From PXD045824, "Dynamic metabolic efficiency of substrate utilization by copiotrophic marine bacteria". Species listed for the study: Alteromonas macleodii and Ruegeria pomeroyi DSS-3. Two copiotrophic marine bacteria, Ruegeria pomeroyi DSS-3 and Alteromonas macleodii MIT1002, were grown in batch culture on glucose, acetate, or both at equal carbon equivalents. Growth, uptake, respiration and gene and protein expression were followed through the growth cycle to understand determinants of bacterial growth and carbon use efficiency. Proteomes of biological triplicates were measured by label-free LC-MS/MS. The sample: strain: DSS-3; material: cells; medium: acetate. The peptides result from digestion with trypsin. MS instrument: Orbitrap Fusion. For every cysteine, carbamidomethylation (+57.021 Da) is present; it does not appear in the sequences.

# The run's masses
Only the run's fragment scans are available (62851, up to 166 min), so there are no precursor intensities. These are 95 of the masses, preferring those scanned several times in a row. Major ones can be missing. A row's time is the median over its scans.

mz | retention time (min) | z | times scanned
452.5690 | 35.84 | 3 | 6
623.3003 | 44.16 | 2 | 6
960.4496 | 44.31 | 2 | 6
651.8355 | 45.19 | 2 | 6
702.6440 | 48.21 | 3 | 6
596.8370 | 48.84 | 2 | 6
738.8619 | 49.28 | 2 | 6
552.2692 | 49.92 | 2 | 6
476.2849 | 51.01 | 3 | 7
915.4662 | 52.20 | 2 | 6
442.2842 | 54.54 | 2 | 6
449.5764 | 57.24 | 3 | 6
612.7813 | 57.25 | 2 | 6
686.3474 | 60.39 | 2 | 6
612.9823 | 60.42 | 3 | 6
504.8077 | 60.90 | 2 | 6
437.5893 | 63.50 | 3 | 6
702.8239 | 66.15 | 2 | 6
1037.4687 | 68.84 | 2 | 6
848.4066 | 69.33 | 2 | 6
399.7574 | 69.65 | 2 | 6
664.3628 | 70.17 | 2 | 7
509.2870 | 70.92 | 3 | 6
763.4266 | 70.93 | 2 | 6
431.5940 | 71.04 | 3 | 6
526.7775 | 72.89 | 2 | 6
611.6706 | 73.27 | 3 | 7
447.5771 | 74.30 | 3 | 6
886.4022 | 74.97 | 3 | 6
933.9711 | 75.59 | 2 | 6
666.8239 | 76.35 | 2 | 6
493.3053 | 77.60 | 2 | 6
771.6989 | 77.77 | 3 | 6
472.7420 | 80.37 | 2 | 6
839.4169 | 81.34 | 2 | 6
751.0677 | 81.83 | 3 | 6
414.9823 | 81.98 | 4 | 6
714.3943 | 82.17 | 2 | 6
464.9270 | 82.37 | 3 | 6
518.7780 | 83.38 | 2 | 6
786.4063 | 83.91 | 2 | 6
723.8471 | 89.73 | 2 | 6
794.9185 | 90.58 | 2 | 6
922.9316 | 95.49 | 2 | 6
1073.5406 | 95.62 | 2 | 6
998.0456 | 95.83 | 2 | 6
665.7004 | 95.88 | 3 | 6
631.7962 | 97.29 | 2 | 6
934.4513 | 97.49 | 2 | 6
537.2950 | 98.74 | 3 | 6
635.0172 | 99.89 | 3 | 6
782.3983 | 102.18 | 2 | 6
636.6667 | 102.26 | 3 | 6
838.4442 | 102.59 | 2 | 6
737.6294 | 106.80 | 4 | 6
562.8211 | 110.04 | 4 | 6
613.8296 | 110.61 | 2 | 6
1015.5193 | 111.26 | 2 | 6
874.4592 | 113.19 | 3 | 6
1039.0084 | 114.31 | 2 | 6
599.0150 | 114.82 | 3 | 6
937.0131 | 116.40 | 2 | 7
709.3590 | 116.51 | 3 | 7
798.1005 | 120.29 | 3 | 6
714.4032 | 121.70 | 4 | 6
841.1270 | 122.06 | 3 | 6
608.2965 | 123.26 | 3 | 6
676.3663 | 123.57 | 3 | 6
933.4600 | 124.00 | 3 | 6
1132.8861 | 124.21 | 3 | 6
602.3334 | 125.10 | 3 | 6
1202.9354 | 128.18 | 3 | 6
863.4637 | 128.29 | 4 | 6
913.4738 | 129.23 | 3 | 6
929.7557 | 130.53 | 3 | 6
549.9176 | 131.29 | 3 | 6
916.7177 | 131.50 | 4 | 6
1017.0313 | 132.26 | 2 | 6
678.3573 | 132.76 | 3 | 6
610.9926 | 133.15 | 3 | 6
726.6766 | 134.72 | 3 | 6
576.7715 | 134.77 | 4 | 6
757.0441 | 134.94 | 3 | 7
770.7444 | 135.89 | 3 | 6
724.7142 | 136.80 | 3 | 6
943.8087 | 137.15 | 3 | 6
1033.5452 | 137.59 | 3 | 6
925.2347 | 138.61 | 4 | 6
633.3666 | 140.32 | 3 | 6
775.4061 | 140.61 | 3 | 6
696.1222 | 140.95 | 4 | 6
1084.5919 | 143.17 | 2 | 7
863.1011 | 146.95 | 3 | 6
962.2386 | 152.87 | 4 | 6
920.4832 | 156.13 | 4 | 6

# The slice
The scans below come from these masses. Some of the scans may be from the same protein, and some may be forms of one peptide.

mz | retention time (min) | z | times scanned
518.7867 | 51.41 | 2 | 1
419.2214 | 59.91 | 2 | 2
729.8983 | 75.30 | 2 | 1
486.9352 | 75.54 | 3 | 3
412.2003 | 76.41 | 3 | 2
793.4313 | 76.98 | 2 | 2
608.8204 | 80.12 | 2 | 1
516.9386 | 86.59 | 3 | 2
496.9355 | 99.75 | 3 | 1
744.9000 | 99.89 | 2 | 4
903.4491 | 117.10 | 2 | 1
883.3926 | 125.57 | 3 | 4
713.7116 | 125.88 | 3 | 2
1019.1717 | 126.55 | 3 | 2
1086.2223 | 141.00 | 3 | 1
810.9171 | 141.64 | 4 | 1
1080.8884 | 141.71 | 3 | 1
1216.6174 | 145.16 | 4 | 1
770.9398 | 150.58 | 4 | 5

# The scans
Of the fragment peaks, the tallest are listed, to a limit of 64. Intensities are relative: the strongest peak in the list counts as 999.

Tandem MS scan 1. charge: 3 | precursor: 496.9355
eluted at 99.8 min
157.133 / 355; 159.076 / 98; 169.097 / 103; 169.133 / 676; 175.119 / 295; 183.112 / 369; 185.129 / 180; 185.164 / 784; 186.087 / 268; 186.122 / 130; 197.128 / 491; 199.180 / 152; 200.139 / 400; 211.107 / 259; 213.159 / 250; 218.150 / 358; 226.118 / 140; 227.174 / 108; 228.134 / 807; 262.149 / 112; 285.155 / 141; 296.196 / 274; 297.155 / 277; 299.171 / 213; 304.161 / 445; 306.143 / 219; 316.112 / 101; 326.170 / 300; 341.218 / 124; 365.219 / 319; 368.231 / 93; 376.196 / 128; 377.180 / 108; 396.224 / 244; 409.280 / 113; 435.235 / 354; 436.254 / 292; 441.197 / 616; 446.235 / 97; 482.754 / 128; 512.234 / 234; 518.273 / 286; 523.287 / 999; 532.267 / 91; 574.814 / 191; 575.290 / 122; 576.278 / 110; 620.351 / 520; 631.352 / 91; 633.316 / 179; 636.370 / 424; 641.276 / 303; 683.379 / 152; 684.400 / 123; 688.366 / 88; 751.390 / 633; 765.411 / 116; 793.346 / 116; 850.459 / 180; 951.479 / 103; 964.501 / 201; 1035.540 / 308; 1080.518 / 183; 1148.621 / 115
Assignment: VLPVEDAEISAFAK (confidence 0.99)
From: Dihydrolipoyl dehydrogenase (SPO2222, Q5LRA7)
Fragment matches:
218.15	y2
365.22	y3
183.11	y3^2
436.25	y4
523.29	y5
262.15	y5^2
636.37	y6
765.41	y7
951.48	y9
1080.52	y10
213.16	b2
409.28	b4
200.14	y2-H2O
1035.54	b10-H2O
185.16	a2
306.14	int. SAF
316.11	int. EDA
326.17	int. PVE
377.18	int. SAFA
441.20	int. PVED
512.23	int. PVEDA
641.28	int. PVEDAE
Likely interfering peptide: LNILANVMGKPYR, charge 3, m/z 496.95; its peaks: y1 175.12, b2 228.13, b3 341.22, y3 435.24, y5 620.35, y6 751.39, y7 850.46, y8 964.50, y10 1148.62

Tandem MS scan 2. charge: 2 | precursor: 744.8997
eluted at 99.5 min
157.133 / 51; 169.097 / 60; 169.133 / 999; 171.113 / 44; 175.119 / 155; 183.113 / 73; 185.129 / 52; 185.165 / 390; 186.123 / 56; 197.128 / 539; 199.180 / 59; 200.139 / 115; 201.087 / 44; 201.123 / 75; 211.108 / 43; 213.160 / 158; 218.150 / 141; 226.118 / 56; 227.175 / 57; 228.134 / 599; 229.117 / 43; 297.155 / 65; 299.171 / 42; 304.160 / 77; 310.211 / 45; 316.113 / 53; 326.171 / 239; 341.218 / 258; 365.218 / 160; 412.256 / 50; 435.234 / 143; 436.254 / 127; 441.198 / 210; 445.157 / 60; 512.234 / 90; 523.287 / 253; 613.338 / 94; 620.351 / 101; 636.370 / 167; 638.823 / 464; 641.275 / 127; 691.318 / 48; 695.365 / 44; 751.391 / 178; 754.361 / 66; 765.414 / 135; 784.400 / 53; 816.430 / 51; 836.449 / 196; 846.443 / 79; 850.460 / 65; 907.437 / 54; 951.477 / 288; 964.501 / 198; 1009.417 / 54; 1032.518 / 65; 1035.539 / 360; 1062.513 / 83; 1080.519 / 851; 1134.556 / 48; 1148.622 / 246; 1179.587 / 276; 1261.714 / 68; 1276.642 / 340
The same neutral mass as scan 1, at another charge and at about the same time. The peaks in common include scan 1's y2, y3, y4, y5, y6, y7, y9 and y10.
Assignment: VLPVEDAEISAFAK (confidence 0.99)
From: Dihydrolipoyl dehydrogenase (SPO2222, Q5LRA7)
Fragment matches:
218.15	y2
365.22	y3
436.25	y4
523.29	y5
636.37	y6
765.41	y7
836.45	y8
951.48	y9
1080.52	y10
1179.59	y11
1276.64	y12
638.82	y12^2
695.37	y13^2
213.16	b2
310.21	b3
200.14	y2-H2O
201.12	y2-NH3
1062.51	y10-H2O
1035.54	b10-H2O
185.17	a2
169.13	int. PV-CO
197.13	int. PV
201.09	int. AE
211.11	int. VE-H2O
229.12	int. VE
316.11	int. EDA
326.17	int. PVE
441.20	int. PVED
445.16	int. EDAE
512.23	int. PVEDA
641.28	int. PVEDAE

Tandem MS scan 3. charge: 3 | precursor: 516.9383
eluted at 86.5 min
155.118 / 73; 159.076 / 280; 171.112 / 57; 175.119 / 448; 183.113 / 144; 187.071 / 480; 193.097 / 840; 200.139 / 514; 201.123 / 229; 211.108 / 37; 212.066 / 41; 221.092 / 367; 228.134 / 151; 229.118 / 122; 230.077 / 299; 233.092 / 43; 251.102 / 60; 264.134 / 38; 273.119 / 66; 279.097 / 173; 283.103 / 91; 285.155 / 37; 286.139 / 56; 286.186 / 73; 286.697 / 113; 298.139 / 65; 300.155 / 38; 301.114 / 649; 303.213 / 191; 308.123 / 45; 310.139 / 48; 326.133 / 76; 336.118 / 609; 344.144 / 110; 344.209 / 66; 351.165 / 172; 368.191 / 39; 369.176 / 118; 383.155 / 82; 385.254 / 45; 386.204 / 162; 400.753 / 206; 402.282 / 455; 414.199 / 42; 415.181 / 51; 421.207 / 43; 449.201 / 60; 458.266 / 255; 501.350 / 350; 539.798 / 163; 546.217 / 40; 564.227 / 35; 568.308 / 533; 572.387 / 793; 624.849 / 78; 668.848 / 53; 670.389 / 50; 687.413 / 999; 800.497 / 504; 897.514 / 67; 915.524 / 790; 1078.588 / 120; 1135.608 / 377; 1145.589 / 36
Assignment: ADNIGYDLDAVVKR (confidence 0.99)
From: Dihydrolipoyl dehydrogenase (SPO2222, Q5LRA7)
Fragment matches:
175.12	y1
303.21	y2
402.28	y3
501.35	y4
572.39	y5
286.70	y5^2
687.41	y6
344.21	y6^2
800.50	y7
400.75	y7^2
915.52	y8
458.27	y8^2
1078.59	y9
539.80	y9^2
1135.61	y10
568.31	y10^2
624.85	y11^2
187.07	b2
301.11	b3
414.20	b4
286.19	y2-NH3
385.25	y3-NH3
670.39	y6-NH3
897.51	y8-H2O
283.10	b3-H2O
159.08	a2
273.12	a3
386.20	a4
171.11	int. IG
193.10	int. GY-CO
200.14	int. NI-CO
201.12	int. DL-CO
221.09	int. GY
228.13	int. NI
229.12	int. DL
230.08	int. DN
251.10	int. YD-CO
279.10	int. YD
285.16	int. NIG
286.14	int. DAV
300.16	int. LDA
336.12	int. GYD
344.14	int. DLD
415.18	int. DLDA
449.20	int. IGYD

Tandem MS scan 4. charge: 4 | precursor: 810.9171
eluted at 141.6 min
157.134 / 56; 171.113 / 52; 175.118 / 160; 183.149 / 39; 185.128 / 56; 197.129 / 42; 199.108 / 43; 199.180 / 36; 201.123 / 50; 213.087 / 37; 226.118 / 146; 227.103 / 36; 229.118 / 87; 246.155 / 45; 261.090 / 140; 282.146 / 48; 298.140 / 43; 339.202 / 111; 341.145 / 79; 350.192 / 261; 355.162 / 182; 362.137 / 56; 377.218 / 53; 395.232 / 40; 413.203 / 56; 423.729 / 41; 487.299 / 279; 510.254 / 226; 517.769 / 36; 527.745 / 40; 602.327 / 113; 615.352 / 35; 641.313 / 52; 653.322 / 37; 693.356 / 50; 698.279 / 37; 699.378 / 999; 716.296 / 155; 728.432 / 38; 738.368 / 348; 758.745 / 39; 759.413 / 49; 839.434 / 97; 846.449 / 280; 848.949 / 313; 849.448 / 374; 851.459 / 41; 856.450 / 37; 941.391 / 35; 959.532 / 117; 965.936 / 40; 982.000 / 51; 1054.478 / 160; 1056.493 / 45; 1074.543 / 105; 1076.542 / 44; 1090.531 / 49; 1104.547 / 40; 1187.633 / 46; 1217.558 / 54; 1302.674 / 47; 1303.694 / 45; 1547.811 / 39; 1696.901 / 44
Assignment: METPEQPQLYLITPPSIDLDLFPDQLAR (confidence 0.99)
From: Thiamine-phosphate pyrophosphorylase, putative (SPO2056, Q5LRR9)
Fragment matches:
175.12	y1
246.16	y2
487.30	y4
602.33	y5
699.38	y6
350.19	y6^2
846.45	y7
423.73	y7^2
959.53	y8
1074.54	y9
1187.63	y10
1302.67	y11
1696.90	y15
848.95	y15^2
261.09	b2
362.14	b3
716.30	b6
941.39	b8
1054.48	b9
1217.56	b10
698.28	b6-H2O
157.13	int. LA-CO
171.11	int. TP-CO
185.13	int. LA
199.11	int. TP
201.12	int. SI
213.09	int. PD
226.12	int. QP
227.10	int. PE
229.12	int. ID
282.15	int. PPS
339.20	int. PQL
341.15	int. PDQ
355.16	int. PEQ
395.23	int. PPSI
413.20	int. PSID
510.25	int. PPSID
615.35	int. PQLYL
641.31	int. PSIDLD
693.36	int. PEQPQL
728.43	int. PQLYLI
849.45	y15^2 M+1

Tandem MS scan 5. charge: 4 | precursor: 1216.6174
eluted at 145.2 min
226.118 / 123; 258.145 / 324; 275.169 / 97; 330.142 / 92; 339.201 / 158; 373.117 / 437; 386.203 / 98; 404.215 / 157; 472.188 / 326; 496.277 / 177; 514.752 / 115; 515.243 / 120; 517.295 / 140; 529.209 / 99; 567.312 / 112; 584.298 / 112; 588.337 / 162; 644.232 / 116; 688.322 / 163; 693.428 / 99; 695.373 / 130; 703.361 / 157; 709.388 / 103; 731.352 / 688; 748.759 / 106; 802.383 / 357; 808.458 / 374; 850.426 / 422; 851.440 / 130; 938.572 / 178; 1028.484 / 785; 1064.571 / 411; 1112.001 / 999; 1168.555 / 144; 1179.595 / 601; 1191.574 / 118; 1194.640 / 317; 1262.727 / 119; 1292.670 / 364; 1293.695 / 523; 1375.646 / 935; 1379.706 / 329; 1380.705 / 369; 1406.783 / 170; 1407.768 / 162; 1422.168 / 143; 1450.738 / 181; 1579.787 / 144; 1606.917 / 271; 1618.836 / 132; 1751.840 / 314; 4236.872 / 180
Assignment: LSPASVHTLELQGGPM[+15.9949]STEEVAEFERNPNIEAIIHVRYLDEAGK (confidence 0.35); or none of these (confidence 0.65)
Fragment matches:
275.17	y3
404.22	y4
258.15	y3-NH3
386.20	y4-H2O

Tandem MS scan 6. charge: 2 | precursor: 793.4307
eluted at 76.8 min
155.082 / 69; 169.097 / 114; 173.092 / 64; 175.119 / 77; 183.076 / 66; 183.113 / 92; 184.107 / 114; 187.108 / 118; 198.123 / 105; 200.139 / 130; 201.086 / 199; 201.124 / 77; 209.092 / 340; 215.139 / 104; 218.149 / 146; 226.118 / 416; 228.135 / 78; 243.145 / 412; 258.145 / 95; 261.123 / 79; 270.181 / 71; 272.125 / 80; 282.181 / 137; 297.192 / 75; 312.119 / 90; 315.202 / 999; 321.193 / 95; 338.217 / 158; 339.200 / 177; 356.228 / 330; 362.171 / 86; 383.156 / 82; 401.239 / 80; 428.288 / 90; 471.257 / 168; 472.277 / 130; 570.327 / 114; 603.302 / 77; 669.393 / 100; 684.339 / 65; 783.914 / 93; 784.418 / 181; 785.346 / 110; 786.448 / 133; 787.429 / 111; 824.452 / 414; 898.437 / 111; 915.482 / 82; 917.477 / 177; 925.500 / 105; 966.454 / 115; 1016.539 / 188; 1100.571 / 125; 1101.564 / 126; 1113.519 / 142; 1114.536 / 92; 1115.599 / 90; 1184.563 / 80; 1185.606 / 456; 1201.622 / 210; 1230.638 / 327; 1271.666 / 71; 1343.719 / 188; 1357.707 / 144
Assignment: NKIDVVMGEATIPAK (confidence 0.99)
From: Dihydrolipoyl dehydrogenase (SPO2222, Q5LRA7)
Fragment matches:
218.15	y2
315.20	y3
428.29	y4
786.45	y8
917.48	y9
1016.54	y10
1115.60	y11
1230.64	y12
1343.72	y13
243.15	b2
356.23	b3
471.26	b4
570.33	b5
669.39	b6
1271.67	b12
200.14	y2-H2O
201.12	y2-NH3
297.19	y3-H2O
226.12	b2-NH3
338.22	b3-H2O
339.20	b3-NH3
784.42	p-H2O^2
155.08	int. AT-H2O
169.10	int. PA
173.09	int. AT
183.08	int. EA-H2O
201.09	int. EA
215.14	int. TI
282.18	int. IPA
Likely interfering peptide: QVGVTGQQAIEEGLR, charge 2, m/z 792.92; its peaks: y1 175.12, b2 228.14, y7 787.43, y10 1100.57, y11 1201.62, y13 1357.71

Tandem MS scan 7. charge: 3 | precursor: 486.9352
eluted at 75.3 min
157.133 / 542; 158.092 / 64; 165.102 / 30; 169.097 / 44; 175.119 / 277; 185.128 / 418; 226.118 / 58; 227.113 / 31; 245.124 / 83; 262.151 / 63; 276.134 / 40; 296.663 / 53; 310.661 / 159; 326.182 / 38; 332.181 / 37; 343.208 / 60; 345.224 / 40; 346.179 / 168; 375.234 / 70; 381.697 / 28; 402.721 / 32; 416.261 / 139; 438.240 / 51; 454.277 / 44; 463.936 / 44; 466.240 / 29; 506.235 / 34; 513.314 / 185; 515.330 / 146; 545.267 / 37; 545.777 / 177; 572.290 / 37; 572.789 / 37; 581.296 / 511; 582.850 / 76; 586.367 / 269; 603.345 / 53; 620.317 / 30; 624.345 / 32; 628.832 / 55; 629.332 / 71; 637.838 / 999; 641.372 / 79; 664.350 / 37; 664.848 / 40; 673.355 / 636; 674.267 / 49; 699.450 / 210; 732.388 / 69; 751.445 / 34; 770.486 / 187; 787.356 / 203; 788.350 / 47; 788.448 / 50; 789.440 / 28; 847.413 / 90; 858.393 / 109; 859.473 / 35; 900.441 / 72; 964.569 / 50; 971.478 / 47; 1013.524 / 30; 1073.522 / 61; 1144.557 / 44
Assignment: LALASRDEDLLSR (confidence 0.99)
From: Thiamine-phosphate pyrophosphorylase, putative (SPO2056, Q5LRR9)
Fragment matches:
175.12	y1
262.15	y2
375.23	y3
603.35	y5
732.39	y6
847.41	y7
545.78	y9^2
581.30	y10^2
637.84	y11^2
673.36	y12^2
185.13	b2
971.48	b9
158.09	y1-NH3
245.12	y2-NH3
1073.52	y9-NH3
1144.56	y10-NH3
572.29	y10-H2O^2
628.83	y11-H2O^2
664.35	y12-H2O^2
664.85	y12-NH3^2
157.13	a2
572.79	y10-H2O^2 M+1
629.33	y11-H2O^2 M+1
Likely interfering peptide: APQSLGHALAVAAVR, charge 3, m/z 487.62; its peaks: b2 169.10, y3 345.22, y4 416.26, y5 515.33, y6 586.37, y7 699.45, y8 770.49, y10 964.57

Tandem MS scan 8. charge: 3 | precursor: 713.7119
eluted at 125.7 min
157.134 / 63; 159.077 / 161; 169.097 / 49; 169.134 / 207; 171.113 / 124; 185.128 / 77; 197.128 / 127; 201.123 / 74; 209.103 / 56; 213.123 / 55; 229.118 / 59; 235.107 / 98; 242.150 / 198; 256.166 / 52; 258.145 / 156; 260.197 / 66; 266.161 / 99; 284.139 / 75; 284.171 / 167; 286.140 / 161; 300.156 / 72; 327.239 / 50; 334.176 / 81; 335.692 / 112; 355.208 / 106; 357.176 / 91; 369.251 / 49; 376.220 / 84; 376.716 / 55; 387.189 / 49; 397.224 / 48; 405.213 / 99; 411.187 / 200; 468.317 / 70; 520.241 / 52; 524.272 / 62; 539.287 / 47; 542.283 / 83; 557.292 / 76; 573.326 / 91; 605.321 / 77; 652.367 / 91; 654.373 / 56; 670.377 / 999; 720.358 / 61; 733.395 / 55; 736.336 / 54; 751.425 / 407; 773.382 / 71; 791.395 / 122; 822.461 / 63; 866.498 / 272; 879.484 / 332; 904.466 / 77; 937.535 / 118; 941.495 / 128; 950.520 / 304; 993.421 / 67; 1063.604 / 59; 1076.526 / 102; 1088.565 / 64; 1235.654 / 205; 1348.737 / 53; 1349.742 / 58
Assignment: TGVEGLYAIGDIAGAPWLAHK (confidence 0.99)
From: Dihydrolipoyl dehydrogenase (SPO2222, Q5LRA7)
Fragment matches:
284.17	y2
355.21	y3
654.37	y5
751.43	y6
376.22	y6^2
822.46	y7
879.48	y8
950.52	y9
1063.60	y10
1235.65	y12
1348.74	y13
941.50	y18^2
159.08	b2
258.15	b3
387.19	b4
557.29	b6
720.36	b7
791.40	b8
1076.53	b11
266.16	y2-H2O
539.29	b6-H2O
773.38	b8-H2O
286.14	int. GVE
300.16	int. EGL
334.18	int. GLY
357.18	int. AIGD
397.22	int. PWL
405.21	int. GLYA
605.32	int. PWLAH
1349.74	y13 M+1
Likely interfering peptide: VAALLSGDVDFIAPVPPTDLK, charge 3, m/z 713.40; its peaks: b2 171.11, b3 242.15, y2 260.20, b5 468.32, y5 573.33, y6 670.38, y8 866.50, y9 937.54, b11 1088.57

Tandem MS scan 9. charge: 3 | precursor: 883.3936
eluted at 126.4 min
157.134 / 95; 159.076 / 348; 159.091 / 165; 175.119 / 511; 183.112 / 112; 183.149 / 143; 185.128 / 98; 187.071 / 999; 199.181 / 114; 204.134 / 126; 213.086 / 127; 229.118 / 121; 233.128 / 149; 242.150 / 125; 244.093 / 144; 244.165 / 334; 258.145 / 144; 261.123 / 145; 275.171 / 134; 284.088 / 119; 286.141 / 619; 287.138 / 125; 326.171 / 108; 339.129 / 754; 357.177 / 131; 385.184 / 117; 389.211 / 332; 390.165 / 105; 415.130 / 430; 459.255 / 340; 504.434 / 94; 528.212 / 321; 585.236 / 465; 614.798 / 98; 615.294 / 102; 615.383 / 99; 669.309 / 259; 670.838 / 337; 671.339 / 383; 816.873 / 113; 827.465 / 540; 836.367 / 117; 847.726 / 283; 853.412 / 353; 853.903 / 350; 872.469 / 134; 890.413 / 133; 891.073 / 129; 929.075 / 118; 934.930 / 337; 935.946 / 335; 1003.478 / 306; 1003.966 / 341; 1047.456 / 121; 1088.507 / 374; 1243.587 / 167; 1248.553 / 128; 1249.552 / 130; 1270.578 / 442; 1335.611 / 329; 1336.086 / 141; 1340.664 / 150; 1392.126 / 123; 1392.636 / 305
Assignment: unassigned

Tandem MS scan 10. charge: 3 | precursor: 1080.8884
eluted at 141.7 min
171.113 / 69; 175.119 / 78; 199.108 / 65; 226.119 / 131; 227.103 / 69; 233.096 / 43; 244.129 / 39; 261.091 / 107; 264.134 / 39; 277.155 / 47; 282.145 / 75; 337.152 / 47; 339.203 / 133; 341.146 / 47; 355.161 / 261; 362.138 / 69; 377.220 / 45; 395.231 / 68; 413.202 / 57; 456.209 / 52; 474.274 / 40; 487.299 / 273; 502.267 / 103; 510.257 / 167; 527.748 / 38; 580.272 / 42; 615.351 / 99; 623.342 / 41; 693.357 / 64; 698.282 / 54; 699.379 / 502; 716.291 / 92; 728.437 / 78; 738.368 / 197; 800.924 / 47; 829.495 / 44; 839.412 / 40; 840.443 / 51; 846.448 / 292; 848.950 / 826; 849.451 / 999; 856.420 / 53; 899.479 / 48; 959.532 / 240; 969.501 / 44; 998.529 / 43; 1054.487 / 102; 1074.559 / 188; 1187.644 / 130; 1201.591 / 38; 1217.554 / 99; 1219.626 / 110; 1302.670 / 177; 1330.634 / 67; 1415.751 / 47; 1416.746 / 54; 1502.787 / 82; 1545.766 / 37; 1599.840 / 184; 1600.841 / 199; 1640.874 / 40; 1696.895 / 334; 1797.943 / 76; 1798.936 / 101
The same neutral mass as scan 4, at another charge and at about the same time. The peaks in common include scan 4's y6, y7, y8, y9, y10, y11, y15 and y15^2.
Assignment: METPEQPQLYLITPPSIDLDLFPDQLAR (confidence 0.99)
From: Thiamine-phosphate pyrophosphorylase, putative (SPO2056, Q5LRR9)
Fragment matches:
175.12	y1
487.30	y4
699.38	y6
846.45	y7
959.53	y8
1074.56	y9
1187.64	y10
1302.67	y11
1415.75	y12
1502.79	y13
1599.84	y14
1696.90	y15
848.95	y15^2
1797.94	y16
899.48	y16^2
261.09	b2
362.14	b3
716.29	b6
1054.49	b9
1217.55	b10
1330.63	b11
840.44	y15-NH3^2
698.28	b6-H2O
233.10	a2
171.11	int. TP-CO
199.11	int. TP
226.12	int. QP
227.10	int. PE
264.13	int. PPS-H2O
277.16	int. LY
282.15	int. PPS
337.15	int. PEQ-H2O
339.20	int. PQL
341.15	int. PDQ
355.16	int. PEQ
395.23	int. PPSI
413.20	int. PSID
456.21	int. TPEQ
502.27	int. PQLY
510.26	int. PPSID
580.27	int. PEQPQ
615.35	int. PQLYL
623.34	int. PPSIDL
693.36	int. PEQPQL
728.44	int. PQLYLI
849.45	y15^2 M+1
1416.75	y12 M+1
1600.84	y14 M+1
1798.94	y16 M+1

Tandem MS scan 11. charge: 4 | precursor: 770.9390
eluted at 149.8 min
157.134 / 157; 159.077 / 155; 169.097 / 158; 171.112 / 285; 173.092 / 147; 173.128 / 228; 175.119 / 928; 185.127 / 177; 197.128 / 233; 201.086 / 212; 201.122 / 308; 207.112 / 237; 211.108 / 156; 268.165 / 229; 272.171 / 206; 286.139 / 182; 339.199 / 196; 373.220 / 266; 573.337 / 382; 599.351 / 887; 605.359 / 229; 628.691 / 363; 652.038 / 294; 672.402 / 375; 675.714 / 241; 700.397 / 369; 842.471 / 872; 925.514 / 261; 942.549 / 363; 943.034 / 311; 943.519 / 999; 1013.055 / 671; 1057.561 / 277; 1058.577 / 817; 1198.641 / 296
Assignment: unassigned

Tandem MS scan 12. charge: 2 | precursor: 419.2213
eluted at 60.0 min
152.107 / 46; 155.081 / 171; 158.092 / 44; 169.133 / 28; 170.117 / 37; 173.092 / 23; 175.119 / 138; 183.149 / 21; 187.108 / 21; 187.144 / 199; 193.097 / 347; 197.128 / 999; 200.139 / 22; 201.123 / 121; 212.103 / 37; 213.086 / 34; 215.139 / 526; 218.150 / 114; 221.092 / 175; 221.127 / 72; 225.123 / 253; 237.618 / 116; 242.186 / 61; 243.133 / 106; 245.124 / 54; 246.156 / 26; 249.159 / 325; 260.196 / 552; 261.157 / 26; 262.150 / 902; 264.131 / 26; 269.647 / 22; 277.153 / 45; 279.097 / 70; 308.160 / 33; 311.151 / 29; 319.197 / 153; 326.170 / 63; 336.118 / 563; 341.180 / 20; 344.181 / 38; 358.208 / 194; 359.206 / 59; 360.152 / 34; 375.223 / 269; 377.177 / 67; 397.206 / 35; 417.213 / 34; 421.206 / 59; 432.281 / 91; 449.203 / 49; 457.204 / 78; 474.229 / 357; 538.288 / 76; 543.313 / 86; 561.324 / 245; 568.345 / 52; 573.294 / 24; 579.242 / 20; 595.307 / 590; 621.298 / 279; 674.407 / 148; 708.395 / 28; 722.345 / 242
Assignment: ELGYDIK (confidence 0.99)
From: Dihydrolipoyl dehydrogenase (SPO2222, Q5LRA7)
Fragment matches:
260.20	y2
375.22	y3
538.29	y4
269.65	y4^2
595.31	y5
708.40	y6
243.13	b2
242.19	y2-H2O
225.12	b2-H2O
215.14	a2
336.12	int. GYD
449.20	int. LGYD
Likely interfering peptide: ITFPDSR, charge 2, m/z 418.22; its peaks: y1 175.12, y2 262.15, y3 377.18, y4 474.23, y5 621.30, y6 722.35

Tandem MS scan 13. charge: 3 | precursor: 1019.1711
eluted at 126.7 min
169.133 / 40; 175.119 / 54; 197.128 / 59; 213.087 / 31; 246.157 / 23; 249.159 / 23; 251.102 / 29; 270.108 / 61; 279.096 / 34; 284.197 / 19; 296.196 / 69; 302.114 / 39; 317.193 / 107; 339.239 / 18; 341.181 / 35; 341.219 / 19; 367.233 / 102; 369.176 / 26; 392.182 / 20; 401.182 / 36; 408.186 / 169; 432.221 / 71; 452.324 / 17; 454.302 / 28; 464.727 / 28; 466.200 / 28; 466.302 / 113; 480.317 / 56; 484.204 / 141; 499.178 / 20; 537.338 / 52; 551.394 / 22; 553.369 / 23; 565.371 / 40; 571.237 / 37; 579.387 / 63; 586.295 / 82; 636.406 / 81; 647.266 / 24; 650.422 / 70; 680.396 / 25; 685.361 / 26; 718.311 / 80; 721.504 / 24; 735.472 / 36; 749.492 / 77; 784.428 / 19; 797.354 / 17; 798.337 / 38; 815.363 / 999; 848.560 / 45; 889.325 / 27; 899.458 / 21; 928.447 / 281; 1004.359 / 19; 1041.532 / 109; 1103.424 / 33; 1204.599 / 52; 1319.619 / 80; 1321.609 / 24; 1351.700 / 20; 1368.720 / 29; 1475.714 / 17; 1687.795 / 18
Assignment: no reliable match

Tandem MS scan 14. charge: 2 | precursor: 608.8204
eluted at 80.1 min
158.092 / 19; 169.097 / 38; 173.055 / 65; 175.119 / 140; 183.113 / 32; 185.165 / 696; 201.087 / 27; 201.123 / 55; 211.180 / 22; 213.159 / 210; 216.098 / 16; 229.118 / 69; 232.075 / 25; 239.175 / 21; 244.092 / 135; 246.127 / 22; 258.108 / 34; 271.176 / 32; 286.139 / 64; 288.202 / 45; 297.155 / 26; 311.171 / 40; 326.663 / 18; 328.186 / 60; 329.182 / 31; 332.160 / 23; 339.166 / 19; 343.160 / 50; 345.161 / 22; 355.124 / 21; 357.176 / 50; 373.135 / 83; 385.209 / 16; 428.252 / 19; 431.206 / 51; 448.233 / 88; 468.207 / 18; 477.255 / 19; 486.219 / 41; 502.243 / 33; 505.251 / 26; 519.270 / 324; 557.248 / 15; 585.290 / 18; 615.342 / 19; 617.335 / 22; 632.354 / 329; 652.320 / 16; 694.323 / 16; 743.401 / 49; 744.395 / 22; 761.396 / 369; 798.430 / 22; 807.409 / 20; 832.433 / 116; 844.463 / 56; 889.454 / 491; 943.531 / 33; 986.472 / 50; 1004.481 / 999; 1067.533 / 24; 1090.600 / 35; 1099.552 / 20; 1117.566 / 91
Assignment: VLDGAEIACIR (confidence 0.99)
From: Thiamine-phosphate pyrophosphorylase, putative (SPO2056, Q5LRR9)
Fragment matches:
175.12	y1
288.20	y2
448.23	y3
519.27	y4
632.35	y5
761.40	y6
832.43	y7
889.45	y8
1004.48	y9
1117.57	y10
213.16	b2
328.19	b3
385.21	b4
585.29	b6
158.09	y1-NH3
271.18	y2-NH3
431.21	y3-NH3
502.24	y4-NH3
986.47	y9-H2O
1099.55	y10-H2O
185.17	a2
173.06	int. DG
201.09	int. AE
201.12	int. LD-CO
229.12	int. LD
232.08	int. AC
244.09	int. DGA
258.11	int. GAE
286.14	int. LDG
345.16	int. IAC
357.18	int. LDGA
373.14	int. DGAE
Likely interfering peptide: VSQNHQLIPAYLGAANHGNGLTR, charge 4, m/z 608.57; its peaks: y6 617.34, b6 694.32, b7 807.41, y11 1067.53

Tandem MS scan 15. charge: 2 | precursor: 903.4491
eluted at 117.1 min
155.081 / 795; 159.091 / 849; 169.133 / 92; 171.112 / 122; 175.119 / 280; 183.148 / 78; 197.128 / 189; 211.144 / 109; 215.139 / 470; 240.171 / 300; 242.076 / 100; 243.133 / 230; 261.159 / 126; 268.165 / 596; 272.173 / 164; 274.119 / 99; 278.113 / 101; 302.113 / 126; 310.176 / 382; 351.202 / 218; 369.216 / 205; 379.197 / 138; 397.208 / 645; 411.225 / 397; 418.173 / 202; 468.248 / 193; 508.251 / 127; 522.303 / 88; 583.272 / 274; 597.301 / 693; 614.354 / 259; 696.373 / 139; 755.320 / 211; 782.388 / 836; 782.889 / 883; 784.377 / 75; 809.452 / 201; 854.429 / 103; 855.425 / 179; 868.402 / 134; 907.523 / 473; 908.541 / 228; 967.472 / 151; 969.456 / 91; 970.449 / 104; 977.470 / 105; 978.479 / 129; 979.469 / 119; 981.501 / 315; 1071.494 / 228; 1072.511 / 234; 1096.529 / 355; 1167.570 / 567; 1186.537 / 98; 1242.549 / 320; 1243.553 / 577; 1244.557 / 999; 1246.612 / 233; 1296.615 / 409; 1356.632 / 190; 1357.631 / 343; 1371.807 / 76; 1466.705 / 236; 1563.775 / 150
Assignment: ELPGLEADGDLVWTYK (confidence 0.99)
From: Dihydrolipoyl dehydrogenase (SPO2222, Q5LRA7)
Fragment matches:
310.18	y2
411.23	y3
597.30	y4
696.37	y5
809.45	y6
981.50	y8
1096.53	y9
1167.57	y10
1296.62	y11
1466.71	y13
1563.78	y14
782.39	y14^2
243.13	b2
397.21	b4
379.20	b4-H2O
215.14	a2
369.22	a4
268.17	int. LPG
468.25	int. PGLEA
583.27	int. PGLEAD
159.09	W immonium
782.89	y14^2 M+1

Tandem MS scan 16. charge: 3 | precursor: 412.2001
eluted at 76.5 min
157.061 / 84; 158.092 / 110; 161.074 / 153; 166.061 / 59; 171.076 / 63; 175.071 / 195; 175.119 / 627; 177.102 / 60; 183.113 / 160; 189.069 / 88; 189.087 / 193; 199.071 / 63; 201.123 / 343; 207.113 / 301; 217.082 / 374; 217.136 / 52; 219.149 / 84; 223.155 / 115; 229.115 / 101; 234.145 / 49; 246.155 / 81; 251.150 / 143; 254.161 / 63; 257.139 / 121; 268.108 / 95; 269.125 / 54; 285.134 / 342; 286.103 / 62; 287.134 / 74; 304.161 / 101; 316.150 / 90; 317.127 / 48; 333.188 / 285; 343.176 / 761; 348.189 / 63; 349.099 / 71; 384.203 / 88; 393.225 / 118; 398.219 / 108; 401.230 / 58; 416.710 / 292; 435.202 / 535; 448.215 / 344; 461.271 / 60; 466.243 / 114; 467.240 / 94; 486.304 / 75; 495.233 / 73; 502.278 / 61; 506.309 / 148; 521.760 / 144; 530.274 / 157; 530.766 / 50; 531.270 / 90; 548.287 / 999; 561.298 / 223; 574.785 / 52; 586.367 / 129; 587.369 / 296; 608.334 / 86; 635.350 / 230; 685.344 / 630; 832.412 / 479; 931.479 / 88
Assignment: SSEVFHLMER (confidence 0.99)
From: Dihydrolipoyl dehydrogenase (SPO2222, Q5LRA7)
Fragment matches:
175.12	y1
304.16	y2
435.20	y3
548.29	y4
685.34	y5
343.18	y5^2
832.41	y6
416.71	y6^2
931.48	y7
466.24	y7^2
530.77	y8^2
175.07	b2
158.09	y1-NH3
287.13	y2-NH3
530.27	y4-H2O
521.76	y8-H2O^2
157.06	b2-H2O
286.10	b3-H2O
189.09	int. SE-CO
199.07	int. SE-H2O
217.08	int. SE
223.16	int. HL-CO
251.15	int. HL
257.14	int. FH-CO
285.13	int. FH
316.15	int. SEV
384.20	int. VFH
398.22	int. FHL

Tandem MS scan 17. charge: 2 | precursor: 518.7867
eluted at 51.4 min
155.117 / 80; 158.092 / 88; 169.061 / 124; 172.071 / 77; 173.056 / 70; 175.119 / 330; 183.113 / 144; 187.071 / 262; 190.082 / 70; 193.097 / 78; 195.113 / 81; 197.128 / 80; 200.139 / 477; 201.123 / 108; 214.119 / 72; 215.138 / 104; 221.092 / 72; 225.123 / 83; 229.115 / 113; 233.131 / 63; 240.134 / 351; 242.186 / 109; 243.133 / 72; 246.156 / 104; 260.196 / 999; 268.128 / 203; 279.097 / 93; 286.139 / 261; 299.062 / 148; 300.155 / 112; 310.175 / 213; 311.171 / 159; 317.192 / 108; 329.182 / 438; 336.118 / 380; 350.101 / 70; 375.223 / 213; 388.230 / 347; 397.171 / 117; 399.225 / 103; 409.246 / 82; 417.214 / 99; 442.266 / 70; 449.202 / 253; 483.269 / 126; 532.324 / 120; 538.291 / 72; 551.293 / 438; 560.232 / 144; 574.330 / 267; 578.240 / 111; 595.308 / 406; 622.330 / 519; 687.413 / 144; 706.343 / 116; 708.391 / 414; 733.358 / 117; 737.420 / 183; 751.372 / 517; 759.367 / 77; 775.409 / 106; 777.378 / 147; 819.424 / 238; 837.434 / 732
Relative to scan 12, the neutral mass is about 199.13 Da heavier. Recurring here: that scan's y2, y3, y4, y5 and y6. Moved by the same mass: that scan's b2 to 442.27 (b4 here).
Assignment: AKELGYDIK (confidence 0.99)
From: Dihydrolipoyl dehydrogenase (SPO2222, Q5LRA7)
Fragment matches:
260.20	y2
375.22	y3
538.29	y4
595.31	y5
708.39	y6
837.43	y7
483.27	y8^2
200.14	b2
329.18	b3
442.27	b4
777.38	b7
242.19	y2-H2O
819.42	y7-H2O
183.11	b2-NH3
311.17	b3-H2O
759.37	b7-H2O
300.16	int. ELG
336.12	int. GYD
449.20	int. LGYD

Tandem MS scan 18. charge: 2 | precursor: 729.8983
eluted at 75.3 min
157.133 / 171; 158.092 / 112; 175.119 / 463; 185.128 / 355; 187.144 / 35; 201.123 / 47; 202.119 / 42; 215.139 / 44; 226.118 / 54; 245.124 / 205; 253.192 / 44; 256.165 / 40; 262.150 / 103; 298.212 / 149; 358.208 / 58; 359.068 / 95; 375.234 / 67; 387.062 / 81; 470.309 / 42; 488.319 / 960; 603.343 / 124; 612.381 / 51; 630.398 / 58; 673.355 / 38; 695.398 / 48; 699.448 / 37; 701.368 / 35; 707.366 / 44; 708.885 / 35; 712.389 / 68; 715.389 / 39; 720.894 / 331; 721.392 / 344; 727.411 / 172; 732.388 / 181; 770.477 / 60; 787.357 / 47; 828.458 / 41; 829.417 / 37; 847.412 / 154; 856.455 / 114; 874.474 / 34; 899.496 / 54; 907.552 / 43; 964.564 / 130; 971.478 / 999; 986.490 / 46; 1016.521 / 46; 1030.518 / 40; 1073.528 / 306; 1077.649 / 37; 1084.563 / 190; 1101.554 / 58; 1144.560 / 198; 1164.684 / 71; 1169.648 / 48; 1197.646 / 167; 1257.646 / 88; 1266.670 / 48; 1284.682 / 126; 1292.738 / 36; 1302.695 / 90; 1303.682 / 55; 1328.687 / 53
The same neutral mass as scan 7, at another charge and at about the same time. Shared peaks include that scan's b9, y1, y2, y3, y5, y6, y7 and y12^2.
Assignment: LALASRDEDLLSR (confidence 0.99)
From: Thiamine-phosphate pyrophosphorylase, putative (SPO2056, Q5LRR9)
Fragment matches:
175.12	y1
262.15	y2
375.23	y3
488.32	y4
603.34	y5
732.39	y6
847.41	y7
673.36	y12^2
185.13	b2
298.21	b3
612.38	b6
727.41	b7
856.46	b8
971.48	b9
1084.56	b10
1197.65	b11
1284.68	b12
158.09	y1-NH3
245.12	y2-NH3
358.21	y3-NH3
470.31	y4-H2O
986.49	y8-NH3
1073.53	y9-NH3
1144.56	y10-NH3
1257.65	y11-NH3
1328.69	y12-NH3
1266.67	b12-H2O
157.13	a2
828.46	a8
1169.65	a11
720.89	p-H2O^2
721.39	p-NH3^2
201.12	int. LS
256.17	int. ALA

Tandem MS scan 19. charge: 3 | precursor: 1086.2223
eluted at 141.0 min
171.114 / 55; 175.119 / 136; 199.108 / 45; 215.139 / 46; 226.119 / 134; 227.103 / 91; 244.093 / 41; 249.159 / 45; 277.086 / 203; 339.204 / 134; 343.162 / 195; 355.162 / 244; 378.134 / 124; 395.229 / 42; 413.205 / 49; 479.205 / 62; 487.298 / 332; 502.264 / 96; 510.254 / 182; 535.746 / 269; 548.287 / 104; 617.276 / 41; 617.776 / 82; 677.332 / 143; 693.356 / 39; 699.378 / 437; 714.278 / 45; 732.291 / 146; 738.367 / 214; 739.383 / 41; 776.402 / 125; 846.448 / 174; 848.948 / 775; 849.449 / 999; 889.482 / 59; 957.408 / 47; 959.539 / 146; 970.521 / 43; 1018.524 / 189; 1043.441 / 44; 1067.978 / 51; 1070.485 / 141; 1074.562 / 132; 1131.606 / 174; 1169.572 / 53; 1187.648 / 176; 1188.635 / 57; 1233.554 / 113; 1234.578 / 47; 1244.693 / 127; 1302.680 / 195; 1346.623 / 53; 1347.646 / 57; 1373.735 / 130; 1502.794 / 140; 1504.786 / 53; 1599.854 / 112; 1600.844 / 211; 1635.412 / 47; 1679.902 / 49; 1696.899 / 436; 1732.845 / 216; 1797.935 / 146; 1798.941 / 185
Relative to scan 10, the neutral mass is about 16.00 Da heavier. Recurring here: that scan's y9, y10, y11, y13, y14, y15, y15^2 and y16. Shifted by that mass: that scan's b2 to 277.09, b3 to 378.13, b6 to 732.29, b9 to 1070.49, b10 to 1233.55.
Assignment: M[+15.9949]ETPEQPQLYLITPPSIDLDLFPDQLAR (confidence 0.99)
From: Thiamine-phosphate pyrophosphorylase, putative (SPO2056, Q5LRR9)
Fragment matches:
175.12	y1
487.30	y4
699.38	y6
846.45	y7
959.54	y8
1074.56	y9
1187.65	y10
1302.68	y11
1502.79	y13
1599.85	y14
1696.90	y15
848.95	y15^2
1797.94	y16
277.09	b2
378.13	b3
732.29	b6
957.41	b8
1070.49	b9
1233.55	b10
1346.62	b11
714.28	b6-H2O
171.11	int. TP-CO
199.11	int. TP
215.14	int. IT
226.12	int. QP
227.10	int. PE
244.09	int. DQ
339.20	int. PQL
355.16	int. PEQ
395.23	int. PPSI
413.21	int. PSID
502.26	int. PQLY
510.25	int. PPSID
693.36	int. PEQPQL
849.45	y15^2 M+1
1798.94	y16 M+1

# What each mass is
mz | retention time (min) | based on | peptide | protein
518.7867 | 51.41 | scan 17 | AKELGYDIK | Dihydrolipoyl dehydrogenase (Q5LRA7)
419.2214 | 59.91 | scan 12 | ELGYDIK | Dihydrolipoyl dehydrogenase (Q5LRA7)
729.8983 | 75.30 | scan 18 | LALASRDEDLLSR | Thiamine-phosphate pyrophosphorylase, putative (Q5LRR9)
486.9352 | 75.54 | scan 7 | LALASRDEDLLSR | Thiamine-phosphate pyrophosphorylase, putative (Q5LRR9)
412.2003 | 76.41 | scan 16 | SSEVFHLMER | Dihydrolipoyl dehydrogenase (Q5LRA7)
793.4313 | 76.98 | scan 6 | NKIDVVMGEATIPAK | Dihydrolipoyl dehydrogenase (Q5LRA7)
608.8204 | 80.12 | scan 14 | VLDGAEIACIR | Thiamine-phosphate pyrophosphorylase, putative (Q5LRR9)
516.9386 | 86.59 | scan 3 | ADNIGYDLDAVVKR | Dihydrolipoyl dehydrogenase (Q5LRA7)
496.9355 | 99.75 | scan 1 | VLPVEDAEISAFAK | Dihydrolipoyl dehydrogenase (Q5LRA7)
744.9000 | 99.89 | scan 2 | VLPVEDAEISAFAK | Dihydrolipoyl dehydrogenase (Q5LRA7)
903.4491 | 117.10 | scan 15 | ELPGLEADGDLVWTYK | Dihydrolipoyl dehydrogenase (Q5LRA7)
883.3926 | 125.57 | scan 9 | no label | -
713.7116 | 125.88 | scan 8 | TGVEGLYAIGDIAGAPWLAHK | Dihydrolipoyl dehydrogenase (Q5LRA7)
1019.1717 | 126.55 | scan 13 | no label | -
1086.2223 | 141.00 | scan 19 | M[+15.9949]ETPEQPQLYLITPPSIDLDLFPDQLAR | Thiamine-phosphate pyrophosphorylase, putative (Q5LRR9)
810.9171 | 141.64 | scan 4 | METPEQPQLYLITPPSIDLDLFPDQLAR | Thiamine-phosphate pyrophosphorylase, putative (Q5LRR9)
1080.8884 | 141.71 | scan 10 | METPEQPQLYLITPPSIDLDLFPDQLAR | Thiamine-phosphate pyrophosphorylase, putative (Q5LRR9)
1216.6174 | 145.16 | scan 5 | LSPASVHTLELQGGPM[+15.9949]STEEVAEFERNPNIEAIIHVRYLDEAGK (only a guess) | -
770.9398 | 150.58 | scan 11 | no label | -

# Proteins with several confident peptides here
- Scans 1, 2, 3, 6, 8, 12, 15, 16 and 17: 8 peptides of Dihydrolipoyl dehydrogenase (SPO2222, Q5LRA7). These scans cover residues 57-66, 74-87, 106-120, 149-164, 208-221, 300-320 and 365-373 of its 464 residues.
- Scans 4, 7, 10, 14, 18 and 19: 3 peptides of Thiamine-phosphate pyrophosphorylase, putative (SPO2056, Q5LRR9). These scans cover residues 1-52 of its 206 residues.